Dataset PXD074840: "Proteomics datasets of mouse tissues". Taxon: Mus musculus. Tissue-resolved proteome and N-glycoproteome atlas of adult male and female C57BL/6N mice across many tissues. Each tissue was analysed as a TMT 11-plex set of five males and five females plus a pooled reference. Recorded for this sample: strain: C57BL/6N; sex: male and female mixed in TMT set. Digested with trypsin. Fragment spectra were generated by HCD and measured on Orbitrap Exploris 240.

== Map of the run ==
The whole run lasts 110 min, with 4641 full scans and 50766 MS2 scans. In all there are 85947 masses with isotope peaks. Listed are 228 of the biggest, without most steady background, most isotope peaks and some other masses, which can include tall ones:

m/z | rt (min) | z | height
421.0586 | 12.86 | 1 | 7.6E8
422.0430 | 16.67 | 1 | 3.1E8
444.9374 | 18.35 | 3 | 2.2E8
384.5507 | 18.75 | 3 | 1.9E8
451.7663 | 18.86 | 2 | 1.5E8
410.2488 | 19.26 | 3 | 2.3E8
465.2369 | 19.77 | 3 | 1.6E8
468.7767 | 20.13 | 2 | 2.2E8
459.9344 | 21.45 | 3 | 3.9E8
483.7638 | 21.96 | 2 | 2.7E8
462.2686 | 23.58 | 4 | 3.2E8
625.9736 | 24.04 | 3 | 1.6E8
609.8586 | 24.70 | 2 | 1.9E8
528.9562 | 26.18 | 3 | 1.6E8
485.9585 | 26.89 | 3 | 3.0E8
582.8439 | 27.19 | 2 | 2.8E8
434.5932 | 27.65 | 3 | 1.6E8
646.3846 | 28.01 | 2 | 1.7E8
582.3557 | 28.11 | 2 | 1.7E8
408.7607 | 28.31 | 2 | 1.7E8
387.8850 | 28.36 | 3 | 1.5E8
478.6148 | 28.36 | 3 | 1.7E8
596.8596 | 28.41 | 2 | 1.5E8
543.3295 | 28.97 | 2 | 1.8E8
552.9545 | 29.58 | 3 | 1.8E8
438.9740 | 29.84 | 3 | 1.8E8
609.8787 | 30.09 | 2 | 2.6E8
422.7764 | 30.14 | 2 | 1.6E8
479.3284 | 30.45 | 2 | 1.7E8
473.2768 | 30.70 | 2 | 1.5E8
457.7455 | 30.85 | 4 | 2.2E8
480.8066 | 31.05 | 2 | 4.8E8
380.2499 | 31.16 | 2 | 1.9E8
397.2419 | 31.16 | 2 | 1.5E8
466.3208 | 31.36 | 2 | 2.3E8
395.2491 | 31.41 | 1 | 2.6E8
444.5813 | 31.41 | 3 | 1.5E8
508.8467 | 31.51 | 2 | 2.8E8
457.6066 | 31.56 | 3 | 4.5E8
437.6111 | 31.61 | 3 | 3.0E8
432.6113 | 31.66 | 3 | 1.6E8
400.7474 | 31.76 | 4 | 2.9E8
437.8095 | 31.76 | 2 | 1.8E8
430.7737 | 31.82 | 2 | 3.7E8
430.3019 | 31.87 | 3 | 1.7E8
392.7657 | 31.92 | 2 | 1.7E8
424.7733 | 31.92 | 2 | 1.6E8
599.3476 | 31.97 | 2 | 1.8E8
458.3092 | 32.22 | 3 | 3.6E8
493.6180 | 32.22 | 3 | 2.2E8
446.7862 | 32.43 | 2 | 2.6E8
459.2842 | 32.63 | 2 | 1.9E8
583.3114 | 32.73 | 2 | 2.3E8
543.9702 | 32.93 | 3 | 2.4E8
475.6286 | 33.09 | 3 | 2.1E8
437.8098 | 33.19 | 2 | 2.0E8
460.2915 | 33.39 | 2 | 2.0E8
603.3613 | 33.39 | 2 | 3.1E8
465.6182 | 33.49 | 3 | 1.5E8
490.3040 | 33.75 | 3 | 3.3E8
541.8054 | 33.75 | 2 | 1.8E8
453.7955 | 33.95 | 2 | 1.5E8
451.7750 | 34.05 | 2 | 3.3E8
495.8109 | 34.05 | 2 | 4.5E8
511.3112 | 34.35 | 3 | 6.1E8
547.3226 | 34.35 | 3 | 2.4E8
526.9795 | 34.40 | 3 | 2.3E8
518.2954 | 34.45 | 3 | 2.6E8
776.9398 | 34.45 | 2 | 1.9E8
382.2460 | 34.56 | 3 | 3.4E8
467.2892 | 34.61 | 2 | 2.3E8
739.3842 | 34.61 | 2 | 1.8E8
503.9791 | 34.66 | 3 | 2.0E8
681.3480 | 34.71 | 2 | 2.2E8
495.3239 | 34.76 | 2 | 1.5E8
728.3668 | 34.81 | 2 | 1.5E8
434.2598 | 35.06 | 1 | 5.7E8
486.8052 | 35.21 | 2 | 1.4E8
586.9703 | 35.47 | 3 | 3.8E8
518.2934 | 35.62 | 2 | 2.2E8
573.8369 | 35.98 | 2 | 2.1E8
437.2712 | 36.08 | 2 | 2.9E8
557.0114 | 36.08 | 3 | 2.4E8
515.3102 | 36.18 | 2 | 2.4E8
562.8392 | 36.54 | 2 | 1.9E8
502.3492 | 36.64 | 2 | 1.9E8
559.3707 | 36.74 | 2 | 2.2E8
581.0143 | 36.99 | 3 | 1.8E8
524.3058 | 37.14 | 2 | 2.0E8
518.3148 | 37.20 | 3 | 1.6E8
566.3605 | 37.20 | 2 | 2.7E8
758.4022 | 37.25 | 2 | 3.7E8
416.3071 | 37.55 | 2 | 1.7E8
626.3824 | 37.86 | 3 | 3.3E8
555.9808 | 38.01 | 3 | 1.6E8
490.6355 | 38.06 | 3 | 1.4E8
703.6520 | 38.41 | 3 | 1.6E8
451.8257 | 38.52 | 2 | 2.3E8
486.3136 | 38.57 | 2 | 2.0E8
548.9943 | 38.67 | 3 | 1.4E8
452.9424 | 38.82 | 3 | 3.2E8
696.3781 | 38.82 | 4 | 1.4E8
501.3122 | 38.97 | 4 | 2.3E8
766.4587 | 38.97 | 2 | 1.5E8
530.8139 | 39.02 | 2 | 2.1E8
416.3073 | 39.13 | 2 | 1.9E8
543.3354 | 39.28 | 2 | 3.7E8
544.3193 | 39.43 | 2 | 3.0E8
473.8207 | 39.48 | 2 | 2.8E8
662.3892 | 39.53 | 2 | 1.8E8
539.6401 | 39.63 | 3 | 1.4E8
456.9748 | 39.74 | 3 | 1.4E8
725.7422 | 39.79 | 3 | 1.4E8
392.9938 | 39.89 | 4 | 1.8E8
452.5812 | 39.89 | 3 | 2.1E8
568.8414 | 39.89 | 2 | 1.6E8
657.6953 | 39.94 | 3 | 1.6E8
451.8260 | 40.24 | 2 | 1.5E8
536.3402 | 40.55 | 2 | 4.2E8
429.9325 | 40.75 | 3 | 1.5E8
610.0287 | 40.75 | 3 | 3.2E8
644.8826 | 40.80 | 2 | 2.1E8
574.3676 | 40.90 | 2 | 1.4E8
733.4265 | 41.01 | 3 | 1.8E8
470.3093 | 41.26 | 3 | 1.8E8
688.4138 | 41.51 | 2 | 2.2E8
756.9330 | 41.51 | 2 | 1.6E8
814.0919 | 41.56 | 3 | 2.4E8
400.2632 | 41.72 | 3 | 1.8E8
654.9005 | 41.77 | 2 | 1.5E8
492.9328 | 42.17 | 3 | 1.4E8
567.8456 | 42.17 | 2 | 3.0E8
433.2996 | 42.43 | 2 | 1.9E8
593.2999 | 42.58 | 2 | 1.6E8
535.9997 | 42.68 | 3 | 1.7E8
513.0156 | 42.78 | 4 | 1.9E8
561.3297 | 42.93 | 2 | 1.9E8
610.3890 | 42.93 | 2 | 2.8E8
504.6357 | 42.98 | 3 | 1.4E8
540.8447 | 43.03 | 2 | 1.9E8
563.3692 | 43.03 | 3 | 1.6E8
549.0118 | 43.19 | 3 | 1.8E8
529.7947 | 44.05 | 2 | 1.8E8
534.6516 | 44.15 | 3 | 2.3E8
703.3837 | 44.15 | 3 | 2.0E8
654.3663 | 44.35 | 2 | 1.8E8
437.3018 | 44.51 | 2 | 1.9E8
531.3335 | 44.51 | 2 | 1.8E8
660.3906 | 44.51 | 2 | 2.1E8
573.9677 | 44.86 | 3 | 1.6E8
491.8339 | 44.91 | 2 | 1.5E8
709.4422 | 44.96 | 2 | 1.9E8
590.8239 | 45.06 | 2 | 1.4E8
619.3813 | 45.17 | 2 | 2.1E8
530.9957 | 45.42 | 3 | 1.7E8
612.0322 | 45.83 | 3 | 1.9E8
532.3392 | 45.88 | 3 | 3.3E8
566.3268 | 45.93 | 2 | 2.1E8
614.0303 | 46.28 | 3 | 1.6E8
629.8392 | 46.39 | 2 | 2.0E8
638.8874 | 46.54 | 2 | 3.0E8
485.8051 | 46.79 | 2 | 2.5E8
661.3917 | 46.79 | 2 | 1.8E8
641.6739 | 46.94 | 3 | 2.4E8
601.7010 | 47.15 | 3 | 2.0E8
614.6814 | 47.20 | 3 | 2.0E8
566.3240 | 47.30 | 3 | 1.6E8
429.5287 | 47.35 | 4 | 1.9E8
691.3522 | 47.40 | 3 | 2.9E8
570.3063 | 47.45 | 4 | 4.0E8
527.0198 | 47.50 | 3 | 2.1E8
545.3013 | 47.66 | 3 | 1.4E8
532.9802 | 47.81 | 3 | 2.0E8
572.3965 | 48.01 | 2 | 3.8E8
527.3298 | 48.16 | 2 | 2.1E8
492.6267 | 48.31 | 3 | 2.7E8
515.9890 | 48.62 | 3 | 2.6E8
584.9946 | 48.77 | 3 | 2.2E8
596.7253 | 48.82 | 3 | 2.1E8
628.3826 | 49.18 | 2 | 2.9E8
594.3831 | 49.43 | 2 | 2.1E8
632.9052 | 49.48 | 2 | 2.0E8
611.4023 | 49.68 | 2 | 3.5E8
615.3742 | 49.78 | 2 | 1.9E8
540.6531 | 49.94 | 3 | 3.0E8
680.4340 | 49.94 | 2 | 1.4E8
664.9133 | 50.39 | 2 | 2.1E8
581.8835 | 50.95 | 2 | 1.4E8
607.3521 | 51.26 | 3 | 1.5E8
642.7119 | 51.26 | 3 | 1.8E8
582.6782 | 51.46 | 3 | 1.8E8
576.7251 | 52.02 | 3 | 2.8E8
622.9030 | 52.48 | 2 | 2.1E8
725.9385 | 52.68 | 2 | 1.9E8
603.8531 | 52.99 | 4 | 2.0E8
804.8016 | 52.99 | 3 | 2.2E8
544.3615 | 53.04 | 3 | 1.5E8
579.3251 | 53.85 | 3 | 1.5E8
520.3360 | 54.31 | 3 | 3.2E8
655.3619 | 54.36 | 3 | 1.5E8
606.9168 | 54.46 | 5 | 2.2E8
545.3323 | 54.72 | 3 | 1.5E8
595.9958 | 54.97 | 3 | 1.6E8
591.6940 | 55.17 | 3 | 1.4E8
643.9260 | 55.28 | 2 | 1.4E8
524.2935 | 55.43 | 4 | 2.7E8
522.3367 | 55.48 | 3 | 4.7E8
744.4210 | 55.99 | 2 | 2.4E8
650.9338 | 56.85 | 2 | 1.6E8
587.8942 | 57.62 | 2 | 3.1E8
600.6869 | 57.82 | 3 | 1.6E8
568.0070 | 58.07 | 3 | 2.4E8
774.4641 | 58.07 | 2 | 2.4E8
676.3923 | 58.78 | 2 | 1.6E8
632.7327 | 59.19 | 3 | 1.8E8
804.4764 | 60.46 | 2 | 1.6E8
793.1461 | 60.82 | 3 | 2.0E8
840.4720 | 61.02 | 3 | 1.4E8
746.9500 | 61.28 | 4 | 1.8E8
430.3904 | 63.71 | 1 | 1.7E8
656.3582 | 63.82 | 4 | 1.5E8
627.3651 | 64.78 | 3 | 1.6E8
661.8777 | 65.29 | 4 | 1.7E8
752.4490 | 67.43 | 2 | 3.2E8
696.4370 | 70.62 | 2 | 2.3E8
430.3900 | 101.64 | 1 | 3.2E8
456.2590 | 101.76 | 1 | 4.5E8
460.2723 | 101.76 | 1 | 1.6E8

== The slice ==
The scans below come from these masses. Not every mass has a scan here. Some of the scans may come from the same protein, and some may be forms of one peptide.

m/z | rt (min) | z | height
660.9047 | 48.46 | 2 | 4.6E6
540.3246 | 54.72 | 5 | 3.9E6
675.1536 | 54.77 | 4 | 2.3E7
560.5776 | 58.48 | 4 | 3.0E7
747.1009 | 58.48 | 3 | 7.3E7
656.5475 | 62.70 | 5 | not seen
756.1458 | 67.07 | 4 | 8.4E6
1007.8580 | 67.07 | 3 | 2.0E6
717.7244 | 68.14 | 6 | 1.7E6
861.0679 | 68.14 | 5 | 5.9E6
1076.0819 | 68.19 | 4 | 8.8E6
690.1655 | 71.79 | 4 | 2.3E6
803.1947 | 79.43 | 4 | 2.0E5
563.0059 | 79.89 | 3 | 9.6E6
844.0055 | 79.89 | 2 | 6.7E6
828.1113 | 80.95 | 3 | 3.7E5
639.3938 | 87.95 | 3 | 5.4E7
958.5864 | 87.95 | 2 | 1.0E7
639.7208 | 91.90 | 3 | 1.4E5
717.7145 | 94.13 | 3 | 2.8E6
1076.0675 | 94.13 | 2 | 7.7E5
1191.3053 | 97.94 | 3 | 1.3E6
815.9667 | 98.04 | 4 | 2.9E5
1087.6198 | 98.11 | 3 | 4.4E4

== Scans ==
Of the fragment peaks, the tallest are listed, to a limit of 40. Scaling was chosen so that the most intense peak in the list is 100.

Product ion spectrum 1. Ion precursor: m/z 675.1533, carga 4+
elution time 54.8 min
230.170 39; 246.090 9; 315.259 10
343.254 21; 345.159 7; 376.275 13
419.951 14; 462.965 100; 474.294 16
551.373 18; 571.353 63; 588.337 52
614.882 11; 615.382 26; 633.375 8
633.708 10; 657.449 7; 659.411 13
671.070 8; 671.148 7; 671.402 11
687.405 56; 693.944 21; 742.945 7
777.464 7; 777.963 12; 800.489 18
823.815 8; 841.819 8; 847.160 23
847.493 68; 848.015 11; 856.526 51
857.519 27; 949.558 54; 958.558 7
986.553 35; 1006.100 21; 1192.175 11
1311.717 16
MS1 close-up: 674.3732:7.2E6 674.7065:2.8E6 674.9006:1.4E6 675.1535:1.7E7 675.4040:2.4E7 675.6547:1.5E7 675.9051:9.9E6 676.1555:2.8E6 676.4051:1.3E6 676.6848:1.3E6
Best candidate: [TMT6plex]-IMNVIGEPIDERGPIK[TMT6plex]TK[TMT6plex]
Certainty: almost certain
Protein: ATP synthase F(1) complex catalytic subunit beta, mitochondrial (Atp5f1b, P56480)
Ions assigned:
376.275	y1
551.373	y6^2
419.951	y7^3
693.944	y8^2
462.965	y8^3
856.526	y11^2
571.353	y11^3
949.558	y13^2
633.375	y13^3
1006.100	y14^2
671.070	y14^3
343.254	b1
474.294	b2
588.337	b3
687.405	b4
800.489	b5
857.519	b6
986.553	b7
1311.717	b10
742.945	y9-17^2
848.015	y11-17^2
315.259	a1
659.411	a4
958.558	a7
246.090	internal-MN
345.159	internal-MNV
230.170	whole tag
633.708	y13^3 isotope
671.402	y14^3 isotope

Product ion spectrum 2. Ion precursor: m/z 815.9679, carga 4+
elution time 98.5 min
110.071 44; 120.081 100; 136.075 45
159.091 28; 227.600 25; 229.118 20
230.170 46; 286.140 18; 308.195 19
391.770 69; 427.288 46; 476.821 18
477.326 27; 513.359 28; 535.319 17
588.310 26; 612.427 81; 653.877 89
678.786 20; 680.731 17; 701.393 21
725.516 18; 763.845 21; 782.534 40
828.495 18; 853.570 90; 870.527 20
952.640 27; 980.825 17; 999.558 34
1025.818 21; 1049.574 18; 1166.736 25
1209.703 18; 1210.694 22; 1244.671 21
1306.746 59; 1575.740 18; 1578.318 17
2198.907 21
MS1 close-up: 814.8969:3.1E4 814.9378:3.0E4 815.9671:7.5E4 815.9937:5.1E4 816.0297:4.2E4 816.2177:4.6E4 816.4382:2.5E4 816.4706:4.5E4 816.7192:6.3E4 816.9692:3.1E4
Best candidate: [TMT6plex]-IVAVIGAVVDVQFDEGLPPILNALEVQGR
Certainty: highly likely
Protein: ATP synthase F(1) complex catalytic subunit beta, mitochondrial (Atp5f1b, P56480)
Ions assigned:
588.310	y5
701.393	y6
999.558	y9
1209.703	y11
1306.746	y12
653.877	y12^2
513.359	b3
612.427	b4
725.516	b5
782.534	b6
853.570	b7
952.640	b8
1166.736	b10
229.118	internal-EV
308.195	internal-LPP
120.081	imm F
230.170	whole tag

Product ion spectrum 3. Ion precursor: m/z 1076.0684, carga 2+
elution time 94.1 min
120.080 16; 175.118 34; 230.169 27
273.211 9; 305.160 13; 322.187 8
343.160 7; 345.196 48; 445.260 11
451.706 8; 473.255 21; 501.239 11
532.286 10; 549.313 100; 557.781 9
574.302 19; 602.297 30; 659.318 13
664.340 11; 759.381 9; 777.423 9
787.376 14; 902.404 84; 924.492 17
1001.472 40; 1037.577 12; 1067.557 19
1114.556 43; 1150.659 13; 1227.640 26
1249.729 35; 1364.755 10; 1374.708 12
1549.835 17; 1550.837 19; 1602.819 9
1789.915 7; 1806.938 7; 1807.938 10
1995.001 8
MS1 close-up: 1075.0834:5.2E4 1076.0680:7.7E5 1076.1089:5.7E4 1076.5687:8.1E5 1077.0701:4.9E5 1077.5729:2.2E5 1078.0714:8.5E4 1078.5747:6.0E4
Best candidate: [TMT6plex]-DQEGQDVLLFIDNIFR
Certainty: almost certain
Protein: ATP synthase F(1) complex catalytic subunit beta, mitochondrial (Atp5f1b, P56480)
Ions assigned:
175.118	y1
322.187	y2
549.313	y4
664.340	y5
777.423	y6
924.492	y7
1037.577	y8
1150.659	y9
1249.729	y10
1364.755	y11
1549.835	y13
1806.938	y15
345.196	b1
473.255	b2
602.297	b3
659.318	b4
787.376	b5
902.404	b6
1001.472	b7
1114.556	b8
1227.640	b9
1374.708	b10
1602.819	b12
305.160	y2-17
532.286	y4-17
1789.915	y15-17
445.260	a2
574.302	a3
759.381	a5
1067.557	parent-17^2
343.160	internal-QDV
120.080	imm F
230.169	whole tag
1550.837	y13 isotope
1807.938	y15 isotope

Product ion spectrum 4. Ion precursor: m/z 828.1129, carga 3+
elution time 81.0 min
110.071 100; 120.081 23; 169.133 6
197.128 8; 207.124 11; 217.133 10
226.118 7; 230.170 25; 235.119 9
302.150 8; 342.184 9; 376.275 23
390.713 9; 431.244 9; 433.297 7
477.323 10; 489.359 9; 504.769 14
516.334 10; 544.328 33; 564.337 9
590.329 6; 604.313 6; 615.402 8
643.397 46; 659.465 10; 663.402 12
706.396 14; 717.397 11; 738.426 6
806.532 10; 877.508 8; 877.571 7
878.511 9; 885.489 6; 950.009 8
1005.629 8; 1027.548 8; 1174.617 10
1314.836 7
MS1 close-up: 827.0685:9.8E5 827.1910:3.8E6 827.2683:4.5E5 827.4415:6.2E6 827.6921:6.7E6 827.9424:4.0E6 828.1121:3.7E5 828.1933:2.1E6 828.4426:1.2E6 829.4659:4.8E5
Best candidate: [TMT6plex]-FLSQ[Deamidated]PFQVAEVFTGHMGK[TMT6plex]
Certainty: about even
Protein: ATP synthase F(1) complex catalytic subunit beta, mitochondrial (Atp5f1b, P56480), if the peptide is right
Ions assigned:
376.275	y1
433.297	y2
564.337	y3
706.396	b4
110.071	imm H
120.081	imm F
230.170	whole tag

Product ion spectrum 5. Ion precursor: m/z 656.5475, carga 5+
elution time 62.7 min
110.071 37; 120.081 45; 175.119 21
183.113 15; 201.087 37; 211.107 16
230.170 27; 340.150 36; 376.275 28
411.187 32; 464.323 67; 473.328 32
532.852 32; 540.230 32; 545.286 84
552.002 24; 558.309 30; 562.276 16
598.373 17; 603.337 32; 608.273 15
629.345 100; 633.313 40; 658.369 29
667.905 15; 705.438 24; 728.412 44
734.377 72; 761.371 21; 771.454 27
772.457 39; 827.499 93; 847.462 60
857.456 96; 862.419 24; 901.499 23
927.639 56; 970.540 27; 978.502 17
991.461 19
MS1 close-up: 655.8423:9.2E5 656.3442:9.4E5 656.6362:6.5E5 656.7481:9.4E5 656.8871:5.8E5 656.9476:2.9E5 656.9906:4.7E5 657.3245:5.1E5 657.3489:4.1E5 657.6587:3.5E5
Best candidate: TREGNDLYHEMIESGVINLK[TMT6plex]DATSK[TMT6plex]
Certainty: about even
Protein: ATP synthase F(1) complex catalytic subunit beta, mitochondrial (Atp5f1b, P56480), if the peptide is right
Ions assigned:
376.275	y1
667.905	y8^2
608.273	b10^2
110.071	imm H
230.170	whole tag

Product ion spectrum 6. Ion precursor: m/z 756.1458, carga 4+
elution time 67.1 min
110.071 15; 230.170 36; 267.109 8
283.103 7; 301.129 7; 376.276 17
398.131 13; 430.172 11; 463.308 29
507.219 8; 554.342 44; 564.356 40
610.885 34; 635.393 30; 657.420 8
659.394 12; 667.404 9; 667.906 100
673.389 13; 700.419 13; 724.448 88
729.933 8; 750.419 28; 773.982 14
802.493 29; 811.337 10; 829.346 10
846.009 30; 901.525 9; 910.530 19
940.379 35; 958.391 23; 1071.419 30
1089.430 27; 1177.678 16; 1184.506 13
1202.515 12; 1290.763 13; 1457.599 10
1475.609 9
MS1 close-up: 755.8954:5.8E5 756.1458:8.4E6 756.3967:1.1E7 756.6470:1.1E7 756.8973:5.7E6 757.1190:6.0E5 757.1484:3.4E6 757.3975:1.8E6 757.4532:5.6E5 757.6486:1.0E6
Best candidate: EGNDLYHEMIESGVINLK[TMT6plex]DATSK[TMT6plex]
Certainty: almost certain
Protein: ATP synthase F(1) complex catalytic subunit beta, mitochondrial (Atp5f1b, P56480)
Ions assigned:
376.276	y1
463.308	y2
564.356	y3
635.393	y4
750.419	y5
554.342	y6^2
610.885	y7^2
667.906	y8^2
724.448	y9^2
773.982	y10^2
802.493	y11^2
846.009	y12^2
910.530	y13^2
829.346	b7
958.391	b8
1089.430	b9
1202.515	b10
1475.609	b13
659.394	y8-17^2
901.525	y13-18^2
283.103	b3-18
398.131	b4-18
811.337	b7-18
940.379	b8-18
1071.419	b9-18
1184.506	b10-18
1457.599	b13-18
267.109	internal-HE
301.129	internal-YH
430.172	internal-YHE
700.419	internal-NLK[TMT6plex]D
110.071	imm H
230.170	whole tag

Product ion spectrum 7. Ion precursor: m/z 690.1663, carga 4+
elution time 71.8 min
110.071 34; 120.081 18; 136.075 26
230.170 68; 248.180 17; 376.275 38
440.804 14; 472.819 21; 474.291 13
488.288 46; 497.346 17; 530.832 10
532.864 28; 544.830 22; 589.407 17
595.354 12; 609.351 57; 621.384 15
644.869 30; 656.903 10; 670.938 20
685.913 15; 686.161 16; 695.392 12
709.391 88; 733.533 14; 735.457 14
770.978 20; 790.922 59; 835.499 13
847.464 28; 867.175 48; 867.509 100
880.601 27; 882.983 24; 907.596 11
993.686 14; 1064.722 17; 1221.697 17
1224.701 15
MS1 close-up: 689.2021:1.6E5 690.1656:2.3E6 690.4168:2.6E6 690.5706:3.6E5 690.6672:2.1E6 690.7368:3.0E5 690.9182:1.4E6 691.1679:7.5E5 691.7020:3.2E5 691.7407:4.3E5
Best candidate: [TMT6plex]-MK[TMT6plex]QELEAEYLAIFK[TMT6plex]K[TMT6plex]
Certainty: almost certain
Protein: Sorting nexin-6 (Snx6, Q6P8X1) (or a close relative)
Ions assigned:
376.275	y1
733.533	y2
880.601	y3
440.804	y3^2
993.686	y4
497.346	y4^2
1064.722	y5
532.864	y5^2
589.407	y6^2
670.938	y7^2
735.457	y8^2
770.978	y9^2
835.499	y10^2
488.288	b4^2
544.830	b5^2
609.351	b6^2
644.869	b7^2
709.391	b8^2
790.922	b9^2
847.464	b10^2
882.983	b11^2
685.913	parent-17^4
120.081	imm F
136.075	imm Y
230.170	whole tag
686.161	parent-17^4 isotope

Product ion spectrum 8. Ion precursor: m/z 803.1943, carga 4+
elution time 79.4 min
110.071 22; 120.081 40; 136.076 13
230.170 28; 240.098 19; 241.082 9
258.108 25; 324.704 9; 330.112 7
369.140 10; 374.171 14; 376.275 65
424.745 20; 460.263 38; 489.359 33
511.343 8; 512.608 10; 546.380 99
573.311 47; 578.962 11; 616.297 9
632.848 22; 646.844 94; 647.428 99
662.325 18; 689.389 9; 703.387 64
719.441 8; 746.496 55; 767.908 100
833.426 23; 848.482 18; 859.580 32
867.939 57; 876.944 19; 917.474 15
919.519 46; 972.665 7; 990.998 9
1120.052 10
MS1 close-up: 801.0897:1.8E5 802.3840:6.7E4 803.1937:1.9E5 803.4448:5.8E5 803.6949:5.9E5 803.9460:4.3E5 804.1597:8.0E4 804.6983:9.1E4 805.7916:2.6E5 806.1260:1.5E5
Best candidate: [TMT6plex]-APIHAEAPEFIEMSVEQEILVTGIK[TMT6plex]
Certainty: almost certain
Protein: ATP synthase F(1) complex catalytic subunit beta, mitochondrial (Atp5f1b, P56480)
Ions assigned:
376.275	y1
489.359	y2
546.380	y3
647.428	y4
746.496	y5
859.580	y6
972.665	y7
511.343	b3
324.704	b4^2
719.441	b5
848.482	b6
424.745	b6^2
919.519	b7
460.263	b7^2
573.311	b9^2
646.844	b10^2
703.387	b11^2
767.908	b12^2
833.426	b13^2
876.944	b14^2
990.998	b16^2
867.939	b14-18^2
917.474	b15-18^2
240.098	internal-EQ-18
258.108	internal-EQ
374.171	internal-PEF
616.297	internal-PEFIE
110.071	imm H
120.081	imm F
230.170	whole tag

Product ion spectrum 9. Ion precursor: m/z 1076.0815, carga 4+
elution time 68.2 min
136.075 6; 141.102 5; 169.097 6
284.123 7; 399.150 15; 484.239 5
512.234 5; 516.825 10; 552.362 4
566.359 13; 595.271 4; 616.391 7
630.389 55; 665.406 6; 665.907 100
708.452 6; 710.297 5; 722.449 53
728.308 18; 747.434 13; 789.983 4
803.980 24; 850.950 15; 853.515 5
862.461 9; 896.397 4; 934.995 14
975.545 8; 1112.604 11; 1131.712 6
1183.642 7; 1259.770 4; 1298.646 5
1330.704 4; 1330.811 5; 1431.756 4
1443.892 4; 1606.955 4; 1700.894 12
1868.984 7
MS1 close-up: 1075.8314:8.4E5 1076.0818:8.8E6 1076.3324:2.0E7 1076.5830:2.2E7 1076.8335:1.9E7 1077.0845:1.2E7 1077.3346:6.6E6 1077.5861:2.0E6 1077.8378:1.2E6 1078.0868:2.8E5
Best candidate: [TMT6plex]-K[TMT6plex]GSITSVQAIYVPADDLTDPAPATTFAHLDATTVLSR
Certainty: highly likely
Protein: ATP synthase F(1) complex catalytic subunit beta, mitochondrial (Atp5f1b, P56480)
Ions assigned:
747.434	y7
862.461	y8
975.545	y9
1112.604	y10
1183.642	y11
1330.704	y12
1431.756	y13
1700.894	y16
850.950	y16^2
1868.984	y18
934.995	y18^2
1298.646	y25^2
516.825	b6^2
1131.712	b7
566.359	b7^2
1259.770	b8
630.389	b8^2
1330.811	b9
665.907	b9^2
1443.892	b10
722.449	b10^2
1606.955	b11
803.980	b11^2
853.515	b12^2
141.102	internal-PA-28
169.097	internal-PA
284.123	internal-PAD
399.150	internal-PADD
512.234	internal-PADDL
136.075	imm Y

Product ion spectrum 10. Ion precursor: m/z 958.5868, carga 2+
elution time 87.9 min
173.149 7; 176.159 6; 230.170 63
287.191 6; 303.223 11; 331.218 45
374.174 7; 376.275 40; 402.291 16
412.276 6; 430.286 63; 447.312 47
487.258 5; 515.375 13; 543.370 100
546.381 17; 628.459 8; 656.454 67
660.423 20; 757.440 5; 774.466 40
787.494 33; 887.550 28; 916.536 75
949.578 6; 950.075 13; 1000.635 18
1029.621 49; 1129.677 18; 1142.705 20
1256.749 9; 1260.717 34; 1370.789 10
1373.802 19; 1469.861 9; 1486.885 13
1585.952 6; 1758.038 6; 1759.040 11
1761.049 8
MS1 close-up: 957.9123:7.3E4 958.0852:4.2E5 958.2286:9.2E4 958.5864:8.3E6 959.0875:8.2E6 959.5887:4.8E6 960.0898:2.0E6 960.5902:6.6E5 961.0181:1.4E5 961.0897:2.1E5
Best candidate: [TMT6plex]-TVLIMELINNVAK[TMT6plex]
Certainty: almost certain
Protein: ATP synthase F(1) complex catalytic subunit beta, mitochondrial (Atp5f1b, P56480)
Ions assigned:
376.275	y1
447.312	y2
546.381	y3
660.423	y4
774.466	y5
887.550	y6
1000.635	y7
1129.677	y8
1260.717	y9
1373.802	y10
1486.885	y11
1585.952	y12
331.218	b1
430.286	b2
543.370	b3
656.454	b4
787.494	b5
916.536	b6
1029.621	b7
1142.705	b8
1256.749	b9
1370.789	b10
1469.861	b11
757.440	y5-17
412.276	b2-18
303.223	a1
402.291	a2
515.375	a3
628.459	a4
949.578	parent-18^2
950.075	parent-17^2
374.174	internal-IME
487.258	internal-LIME
230.170	whole tag

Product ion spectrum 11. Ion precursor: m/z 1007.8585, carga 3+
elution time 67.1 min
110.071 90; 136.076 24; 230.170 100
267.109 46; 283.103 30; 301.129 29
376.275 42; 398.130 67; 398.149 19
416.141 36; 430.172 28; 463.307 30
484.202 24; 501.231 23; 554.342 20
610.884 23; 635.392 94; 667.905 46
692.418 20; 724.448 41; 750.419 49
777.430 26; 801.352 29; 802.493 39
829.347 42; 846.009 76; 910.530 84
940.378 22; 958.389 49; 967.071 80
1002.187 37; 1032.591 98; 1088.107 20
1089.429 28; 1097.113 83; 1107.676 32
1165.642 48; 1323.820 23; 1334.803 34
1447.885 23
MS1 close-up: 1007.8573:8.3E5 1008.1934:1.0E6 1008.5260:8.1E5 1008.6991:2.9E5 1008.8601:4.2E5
Same neutral mass as scan 6, at another charge and at about the same time. Recurring here: that scan's y5, y6^2, y7^2, y8^2, y9^2, y11^2, y12^2 and y13^2.
Best candidate: EGNDLYHEMIESGVINLK[TMT6plex]DATSK[TMT6plex]
Certainty: almost certain
Protein: ATP synthase F(1) complex catalytic subunit beta, mitochondrial (Atp5f1b, P56480)
Ions assigned:
376.275	y1
463.307	y2
635.392	y4
750.419	y5
1107.676	y6
554.342	y6^2
610.884	y7^2
1334.803	y8
667.905	y8^2
1447.885	y9
724.448	y9^2
802.493	y11^2
846.009	y12^2
910.530	y13^2
967.071	y14^2
1032.591	y15^2
1097.113	y16^2
1165.642	y17^2
416.141	b4
829.347	b7
958.389	b8
1089.429	b9
1088.107	y16-18^2
283.103	b3-18
398.130	b4-18
940.378	b8-18
801.352	a7
1002.187	parent-17^3
267.109	internal-HE
301.129	internal-YH
398.149	internal-HEM
430.172	internal-YHE
110.071	imm H
136.076	imm Y
230.170	whole tag

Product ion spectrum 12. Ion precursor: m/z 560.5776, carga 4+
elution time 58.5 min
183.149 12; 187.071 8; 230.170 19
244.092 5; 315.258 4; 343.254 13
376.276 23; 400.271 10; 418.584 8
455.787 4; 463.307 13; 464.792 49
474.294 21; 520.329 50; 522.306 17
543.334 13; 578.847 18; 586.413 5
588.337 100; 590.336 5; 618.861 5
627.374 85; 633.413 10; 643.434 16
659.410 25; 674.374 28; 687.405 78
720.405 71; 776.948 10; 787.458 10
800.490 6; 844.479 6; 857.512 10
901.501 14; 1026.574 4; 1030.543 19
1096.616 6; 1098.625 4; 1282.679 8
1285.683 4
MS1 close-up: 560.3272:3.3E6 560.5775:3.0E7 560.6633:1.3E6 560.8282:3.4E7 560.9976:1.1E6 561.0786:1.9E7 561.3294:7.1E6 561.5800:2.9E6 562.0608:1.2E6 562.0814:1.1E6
Relative to scan 1, this peptide measures about 458.30 Da lighter. Recurring here: scan 1's b1, b2, b3, b4, b5, b6 and y1. Shifted by that mass, divided by the ion's charge: scan 1's y8^2 to 464.792 (y6^2 here), y11^2 to 627.374 (y9^2 here), y11^3 to 418.584 (y9^3 here), y13^2 to 720.405 (y11^2 here), y14^2 to 776.948 (y12^2 here).
Best candidate: [TMT6plex]-IMNVIGEPIDERGPIK[TMT6plex]
Certainty: almost certain
Protein: ATP synthase F(1) complex catalytic subunit beta, mitochondrial (Atp5f1b, P56480)
Ions assigned:
376.276	y1
586.413	y3
643.434	y4
400.271	y5^2
464.792	y6^2
522.306	y7^2
578.847	y8^2
627.374	y9^2
418.584	y9^3
720.405	y11^2
776.948	y12^2
343.254	b1
474.294	b2
588.337	b3
687.405	b4
800.490	b5
857.512	b6
455.787	y6-18^2
1026.574	y7-17
618.861	y9-17^2
315.258	a1
659.410	a4
187.071	internal-GE
230.170	whole tag

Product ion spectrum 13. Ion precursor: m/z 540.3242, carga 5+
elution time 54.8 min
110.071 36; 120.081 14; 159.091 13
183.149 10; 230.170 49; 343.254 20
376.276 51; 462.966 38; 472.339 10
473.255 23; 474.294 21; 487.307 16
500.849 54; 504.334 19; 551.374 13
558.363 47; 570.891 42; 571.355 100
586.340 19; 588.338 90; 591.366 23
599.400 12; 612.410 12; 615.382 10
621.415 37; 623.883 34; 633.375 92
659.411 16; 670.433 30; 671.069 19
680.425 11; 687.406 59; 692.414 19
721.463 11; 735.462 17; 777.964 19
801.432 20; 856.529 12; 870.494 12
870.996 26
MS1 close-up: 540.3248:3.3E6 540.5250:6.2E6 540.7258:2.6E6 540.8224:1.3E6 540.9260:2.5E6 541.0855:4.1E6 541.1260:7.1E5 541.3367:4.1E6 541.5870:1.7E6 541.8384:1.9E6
Same neutral mass as scan 1, in a different charge state and at about the same time. Shared peaks include scan 1's b4, y1, y6^2, y8^3, y11^2, y11^3, y13^3 and y14^3.
Best candidate: [TMT6plex]-IMNVIGEPIDERGPIK[TMT6plex]TK[TMT6plex]
Certainty: almost certain
Protein: ATP synthase F(1) complex catalytic subunit beta, mitochondrial (Atp5f1b, P56480)
Ions assigned:
376.276	y1
551.374	y6^2
462.966	y8^3
856.529	y11^2
571.355	y11^3
633.375	y13^3
671.069	y14^3
343.254	b1
474.294	b2
588.338	b3
687.406	b4
659.411	a4
230.170	whole tag

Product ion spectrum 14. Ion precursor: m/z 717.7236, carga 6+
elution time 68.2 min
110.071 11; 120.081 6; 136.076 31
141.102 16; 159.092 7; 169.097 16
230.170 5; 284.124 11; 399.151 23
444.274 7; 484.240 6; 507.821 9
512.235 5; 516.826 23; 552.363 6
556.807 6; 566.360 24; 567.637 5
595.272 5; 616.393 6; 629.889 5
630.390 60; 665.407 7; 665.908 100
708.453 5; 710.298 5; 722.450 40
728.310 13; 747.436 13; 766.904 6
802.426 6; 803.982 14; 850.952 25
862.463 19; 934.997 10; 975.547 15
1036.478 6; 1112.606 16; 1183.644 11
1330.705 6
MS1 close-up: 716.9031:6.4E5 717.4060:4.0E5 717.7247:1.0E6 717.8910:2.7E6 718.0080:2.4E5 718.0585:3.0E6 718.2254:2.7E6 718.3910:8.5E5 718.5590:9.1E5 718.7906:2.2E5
The same neutral mass as scan 9, at another charge and at about the same time. The peaks in common include that scan's y7, y8, y9, y10, y11, y12, y16^2 and y18^2.
Best candidate: [TMT6plex]-K[TMT6plex]GSITSVQAIYVPADDLTDPAPATTFAHLDATTVLSR
Certainty: highly likely
Protein: ATP synthase F(1) complex catalytic subunit beta, mitochondrial (Atp5f1b, P56480)
Ions assigned:
747.436	y7
862.463	y8
975.547	y9
1112.606	y10
556.807	y10^2
1183.644	y11
1330.705	y12
766.904	y14^2
802.426	y15^2
850.952	y16^2
567.637	y16^3
934.997	y18^2
516.826	b6^2
566.360	b7^2
630.390	b8^2
665.908	b9^2
722.450	b10^2
803.982	b11^2
507.821	b6-18^2
141.102	internal-PA-28
169.097	internal-PA
284.124	internal-PAD
399.151	internal-PADD
512.235	internal-PADDL
110.071	imm H
120.081	imm F
136.076	imm Y
230.170	whole tag

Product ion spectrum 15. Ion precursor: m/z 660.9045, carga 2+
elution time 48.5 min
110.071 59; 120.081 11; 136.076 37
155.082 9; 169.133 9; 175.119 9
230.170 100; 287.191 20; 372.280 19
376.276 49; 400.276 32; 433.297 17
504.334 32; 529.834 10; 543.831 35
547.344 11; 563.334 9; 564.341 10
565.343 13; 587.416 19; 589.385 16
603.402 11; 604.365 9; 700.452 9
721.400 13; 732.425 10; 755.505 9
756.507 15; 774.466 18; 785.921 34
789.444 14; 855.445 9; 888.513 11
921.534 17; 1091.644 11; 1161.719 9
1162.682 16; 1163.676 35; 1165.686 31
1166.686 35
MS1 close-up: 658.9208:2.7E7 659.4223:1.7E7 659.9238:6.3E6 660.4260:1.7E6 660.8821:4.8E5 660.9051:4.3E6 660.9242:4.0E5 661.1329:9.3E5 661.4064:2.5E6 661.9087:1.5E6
Best candidate: [TMT6plex]-GLFGGAGVGK[TMT6plex]
Certainty: almost certain
Protein: ATP synthase F(1) complex catalytic subunit beta, mitochondrial (Atp5f1b, P56480)
Ions assigned:
376.276	y1
433.297	y2
589.385	y4
774.466	y7
921.534	y8
287.191	b1
400.276	b2
547.344	b3
604.365	b4
732.425	b6
789.444	b7
888.513	b8
372.280	a2
120.081	imm F
230.170	whole tag

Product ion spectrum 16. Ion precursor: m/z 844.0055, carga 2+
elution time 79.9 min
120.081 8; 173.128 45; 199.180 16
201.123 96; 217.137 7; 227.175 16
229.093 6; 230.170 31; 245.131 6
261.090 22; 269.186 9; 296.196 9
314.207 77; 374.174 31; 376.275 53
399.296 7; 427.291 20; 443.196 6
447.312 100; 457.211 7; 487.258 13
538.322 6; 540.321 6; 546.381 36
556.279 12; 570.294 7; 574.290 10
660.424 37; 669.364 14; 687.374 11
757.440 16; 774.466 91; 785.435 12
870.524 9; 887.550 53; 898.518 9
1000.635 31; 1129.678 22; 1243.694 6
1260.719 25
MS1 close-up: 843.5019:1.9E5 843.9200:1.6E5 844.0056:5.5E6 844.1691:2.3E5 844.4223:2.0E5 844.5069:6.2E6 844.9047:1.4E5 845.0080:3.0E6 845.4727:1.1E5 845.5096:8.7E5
Compared with scan 10, the neutral mass is about 229.16 Da lighter. Recurring here: scan 10's y2, y3, y4, y5, y6, y7, y8 and y9. Shifted by that mass: scan 10's b2 to 201.123, b3 to 314.207, b4 to 427.291, b6 to 687.374.
Best candidate: TVLIMELINNVAK[TMT6plex]
Certainty: almost certain
Protein: ATP synthase F(1) complex catalytic subunit beta, mitochondrial (Atp5f1b, P56480)
Ions assigned:
376.275	y1
447.312	y2
546.381	y3
660.424	y4
774.466	y5
887.550	y6
1000.635	y7
1129.678	y8
1260.719	y9
201.123	b2
314.207	b3
427.291	b4
687.374	b6
757.440	y5-17
870.524	y6-17
1243.694	y9-17
296.196	b3-18
540.321	b5-18
669.364	b6-18
173.128	a2
399.296	a4
199.180	internal-LI-28
217.137	internal-IM-28
227.175	internal-LI
229.093	internal-NN
245.131	internal-IM
261.090	internal-ME
374.174	internal-IME
487.258	internal-LIME
230.170	whole tag

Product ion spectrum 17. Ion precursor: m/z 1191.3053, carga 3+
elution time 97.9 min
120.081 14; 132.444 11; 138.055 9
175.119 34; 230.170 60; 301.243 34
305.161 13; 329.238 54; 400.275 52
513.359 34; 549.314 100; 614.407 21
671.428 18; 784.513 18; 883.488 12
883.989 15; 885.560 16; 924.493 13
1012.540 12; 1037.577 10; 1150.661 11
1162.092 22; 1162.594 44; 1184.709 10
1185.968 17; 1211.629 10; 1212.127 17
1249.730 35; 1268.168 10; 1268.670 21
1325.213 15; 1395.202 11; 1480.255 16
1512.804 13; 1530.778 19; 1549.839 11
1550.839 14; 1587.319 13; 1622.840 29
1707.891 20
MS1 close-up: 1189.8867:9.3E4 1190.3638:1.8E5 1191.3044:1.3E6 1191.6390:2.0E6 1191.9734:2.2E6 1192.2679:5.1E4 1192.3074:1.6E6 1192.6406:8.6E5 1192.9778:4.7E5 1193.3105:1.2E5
Relative to scan 3, this peptide measures about 1420.77 Da heavier. Shared peaks include that scan's y1, y4, y7, y8, y9, y10 and y13.
Best candidate: [TMT6plex]-VALTGLTVAEYFRDQEGQDVLLFIDNIFR
Certainty: almost certain
Protein: ATP synthase F(1) complex catalytic subunit beta, mitochondrial (Atp5f1b, P56480)
Ions assigned:
175.119	y1
549.314	y4
924.493	y7
1037.577	y8
1150.661	y9
1249.730	y10
1549.839	y13
329.238	b1
400.275	b2
513.359	b3
614.407	b4
671.428	b5
784.513	b6
885.560	b7
1184.709	b10
883.488	b14^2
1162.092	b19^2
1211.629	b20^2
1268.168	b21^2
305.161	y2-17
301.243	a1
120.081	imm F
230.170	whole tag
883.989	b14^2 isotope
1162.594	b19^2 isotope
1212.127	b20^2 isotope
1268.670	b21^2 isotope
1550.839	y13 isotope

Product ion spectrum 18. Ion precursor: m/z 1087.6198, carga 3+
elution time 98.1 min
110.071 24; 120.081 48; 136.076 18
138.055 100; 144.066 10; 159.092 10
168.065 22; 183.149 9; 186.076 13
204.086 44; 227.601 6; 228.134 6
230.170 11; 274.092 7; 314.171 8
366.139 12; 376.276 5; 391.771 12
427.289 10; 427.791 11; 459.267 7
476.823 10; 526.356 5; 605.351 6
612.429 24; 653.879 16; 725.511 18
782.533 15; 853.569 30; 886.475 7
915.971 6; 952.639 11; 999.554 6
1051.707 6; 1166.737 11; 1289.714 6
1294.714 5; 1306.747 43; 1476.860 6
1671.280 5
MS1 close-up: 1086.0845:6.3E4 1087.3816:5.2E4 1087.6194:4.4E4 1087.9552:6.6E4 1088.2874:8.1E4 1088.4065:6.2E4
The same neutral mass as scan 2, in a different charge state and at about the same time. The peaks in common include scan 2's b5, b6, b7, b8, b10, y9, y12 and y12^2.
Best candidate: [TMT6plex]-IVAVIGAVVDVQFDEGLPPILNALEVQGR
Certainty: highly likely
Protein: ATP synthase F(1) complex catalytic subunit beta, mitochondrial (Atp5f1b, P56480)
Ions assigned:
459.267	y4
886.475	y8
999.554	y9
605.351	y11^2
1306.747	y12
653.879	y12^2
1476.860	y14
612.429	b4
725.511	b5
782.533	b6
853.569	b7
952.639	b8
1051.707	b9
1166.737	b10
1289.714	y12-17
228.134	internal-VQ
314.171	internal-VVD
120.081	imm F
230.170	whole tag

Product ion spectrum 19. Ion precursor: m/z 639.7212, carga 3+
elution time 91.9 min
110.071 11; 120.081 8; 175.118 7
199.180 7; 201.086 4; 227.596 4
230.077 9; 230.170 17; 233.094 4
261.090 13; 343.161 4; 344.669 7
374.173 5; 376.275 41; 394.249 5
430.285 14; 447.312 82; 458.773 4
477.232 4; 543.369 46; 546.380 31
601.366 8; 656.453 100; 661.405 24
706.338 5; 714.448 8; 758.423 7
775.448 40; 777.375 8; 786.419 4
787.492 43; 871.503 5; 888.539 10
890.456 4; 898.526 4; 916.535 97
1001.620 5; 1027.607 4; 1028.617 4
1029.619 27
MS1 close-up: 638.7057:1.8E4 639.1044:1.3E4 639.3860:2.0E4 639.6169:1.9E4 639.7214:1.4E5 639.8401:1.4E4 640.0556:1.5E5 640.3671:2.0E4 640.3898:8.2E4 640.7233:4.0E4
Compared with scan 10, this peptide measures about 0.98 Da heavier. Shared peaks include scan 10's b3, b4, b5, b6, b7, y1, y2 and y3. Shifted by that mass: scan 10's y4 to 661.405, y5 to 775.448, y6 to 888.539, y7 to 1001.620.
Best candidate: [TMT6plex]-TVLIMELINN[Deamidated]VAK[TMT6plex]
Certainty: almost certain
Protein: ATP synthase F(1) complex catalytic subunit beta, mitochondrial (Atp5f1b, P56480)
Ions assigned:
376.275	y1
447.312	y2
546.380	y3
661.405	y4
775.448	y5
888.539	y6
1001.620	y7
430.285	b2
543.369	b3
656.453	b4
787.492	b5
916.535	b6
1029.619	b7
758.423	y5-17
871.503	y6-17
898.526	b6-18
230.077	internal-NN[Deamidated]
233.094	internal-ME-28
261.090	internal-ME
343.161	internal-INN[Deamidated]
374.173	internal-IME
230.170	whole tag

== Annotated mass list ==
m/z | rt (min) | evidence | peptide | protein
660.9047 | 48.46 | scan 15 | [TMT6plex]-GLFGGAGVGK[TMT6plex] | Atp5f1b
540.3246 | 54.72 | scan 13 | [TMT6plex]-IMNVIGEPIDERGPIK[TMT6plex]TK[TMT6plex] | Atp5f1b
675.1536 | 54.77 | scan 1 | [TMT6plex]-IMNVIGEPIDERGPIK[TMT6plex]TK[TMT6plex] | Atp5f1b
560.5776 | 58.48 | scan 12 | [TMT6plex]-IMNVIGEPIDERGPIK[TMT6plex] | Atp5f1b
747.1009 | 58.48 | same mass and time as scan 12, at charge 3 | [TMT6plex]-IMNVIGEPIDERGPIK[TMT6plex] | Atp5f1b
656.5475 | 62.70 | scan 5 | TREGNDLYHEMIESGVINLK[TMT6plex]DATSK[TMT6plex] (uncertain) | Atp5f1b, if the peptide is right
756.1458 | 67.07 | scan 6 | EGNDLYHEMIESGVINLK[TMT6plex]DATSK[TMT6plex] | Atp5f1b
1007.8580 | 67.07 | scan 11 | EGNDLYHEMIESGVINLK[TMT6plex]DATSK[TMT6plex] | Atp5f1b
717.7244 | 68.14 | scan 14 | [TMT6plex]-K[TMT6plex]GSITSVQAIYVPADDLTDPAPATTFAHLDATTVLSR | Atp5f1b
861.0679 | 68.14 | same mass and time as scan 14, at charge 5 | [TMT6plex]-K[TMT6plex]GSITSVQAIYVPADDLTDPAPATTFAHLDATTVLSR | Atp5f1b
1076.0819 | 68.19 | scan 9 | [TMT6plex]-K[TMT6plex]GSITSVQAIYVPADDLTDPAPATTFAHLDATTVLSR | Atp5f1b
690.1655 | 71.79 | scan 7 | [TMT6plex]-MK[TMT6plex]QELEAEYLAIFK[TMT6plex]K[TMT6plex] | Snx6 (or a close relative)
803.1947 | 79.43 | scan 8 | [TMT6plex]-APIHAEAPEFIEMSVEQEILVTGIK[TMT6plex] | Atp5f1b
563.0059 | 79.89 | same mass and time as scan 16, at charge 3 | TVLIMELINNVAK[TMT6plex] | Atp5f1b
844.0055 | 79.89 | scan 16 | TVLIMELINNVAK[TMT6plex] | Atp5f1b
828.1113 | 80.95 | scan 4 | [TMT6plex]-FLSQ[Deamidated]PFQVAEVFTGHMGK[TMT6plex] (uncertain) | Atp5f1b, if the peptide is right
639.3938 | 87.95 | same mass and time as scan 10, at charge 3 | [TMT6plex]-TVLIMELINNVAK[TMT6plex] | Atp5f1b
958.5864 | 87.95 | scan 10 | [TMT6plex]-TVLIMELINNVAK[TMT6plex] | Atp5f1b
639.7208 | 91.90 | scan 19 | [TMT6plex]-TVLIMELINN[Deamidated]VAK[TMT6plex] | Atp5f1b
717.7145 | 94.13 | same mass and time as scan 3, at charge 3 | [TMT6plex]-DQEGQDVLLFIDNIFR | Atp5f1b
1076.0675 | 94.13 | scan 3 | [TMT6plex]-DQEGQDVLLFIDNIFR | Atp5f1b
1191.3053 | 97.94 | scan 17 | [TMT6plex]-VALTGLTVAEYFRDQEGQDVLLFIDNIFR | Atp5f1b
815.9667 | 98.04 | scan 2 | [TMT6plex]-IVAVIGAVVDVQFDEGLPPILNALEVQGR | Atp5f1b
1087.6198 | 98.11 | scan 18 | [TMT6plex]-IVAVIGAVVDVQFDEGLPPILNALEVQGR | Atp5f1b

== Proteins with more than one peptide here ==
- Scans 1, 2, 3, 6, 8, 9, 10, 11, 12, 13, 14, 15, 16, 17, 18 and 19: 10 peptides of ATP synthase F(1) complex catalytic subunit beta, mitochondrial (Atp5f1b, P56480). These scans cover residues 63-91, 144-161, 164-188, 203-225, 242-264, 282-310 and 351-387 of its 529 residues. Scans 4 and 5 may belong here too.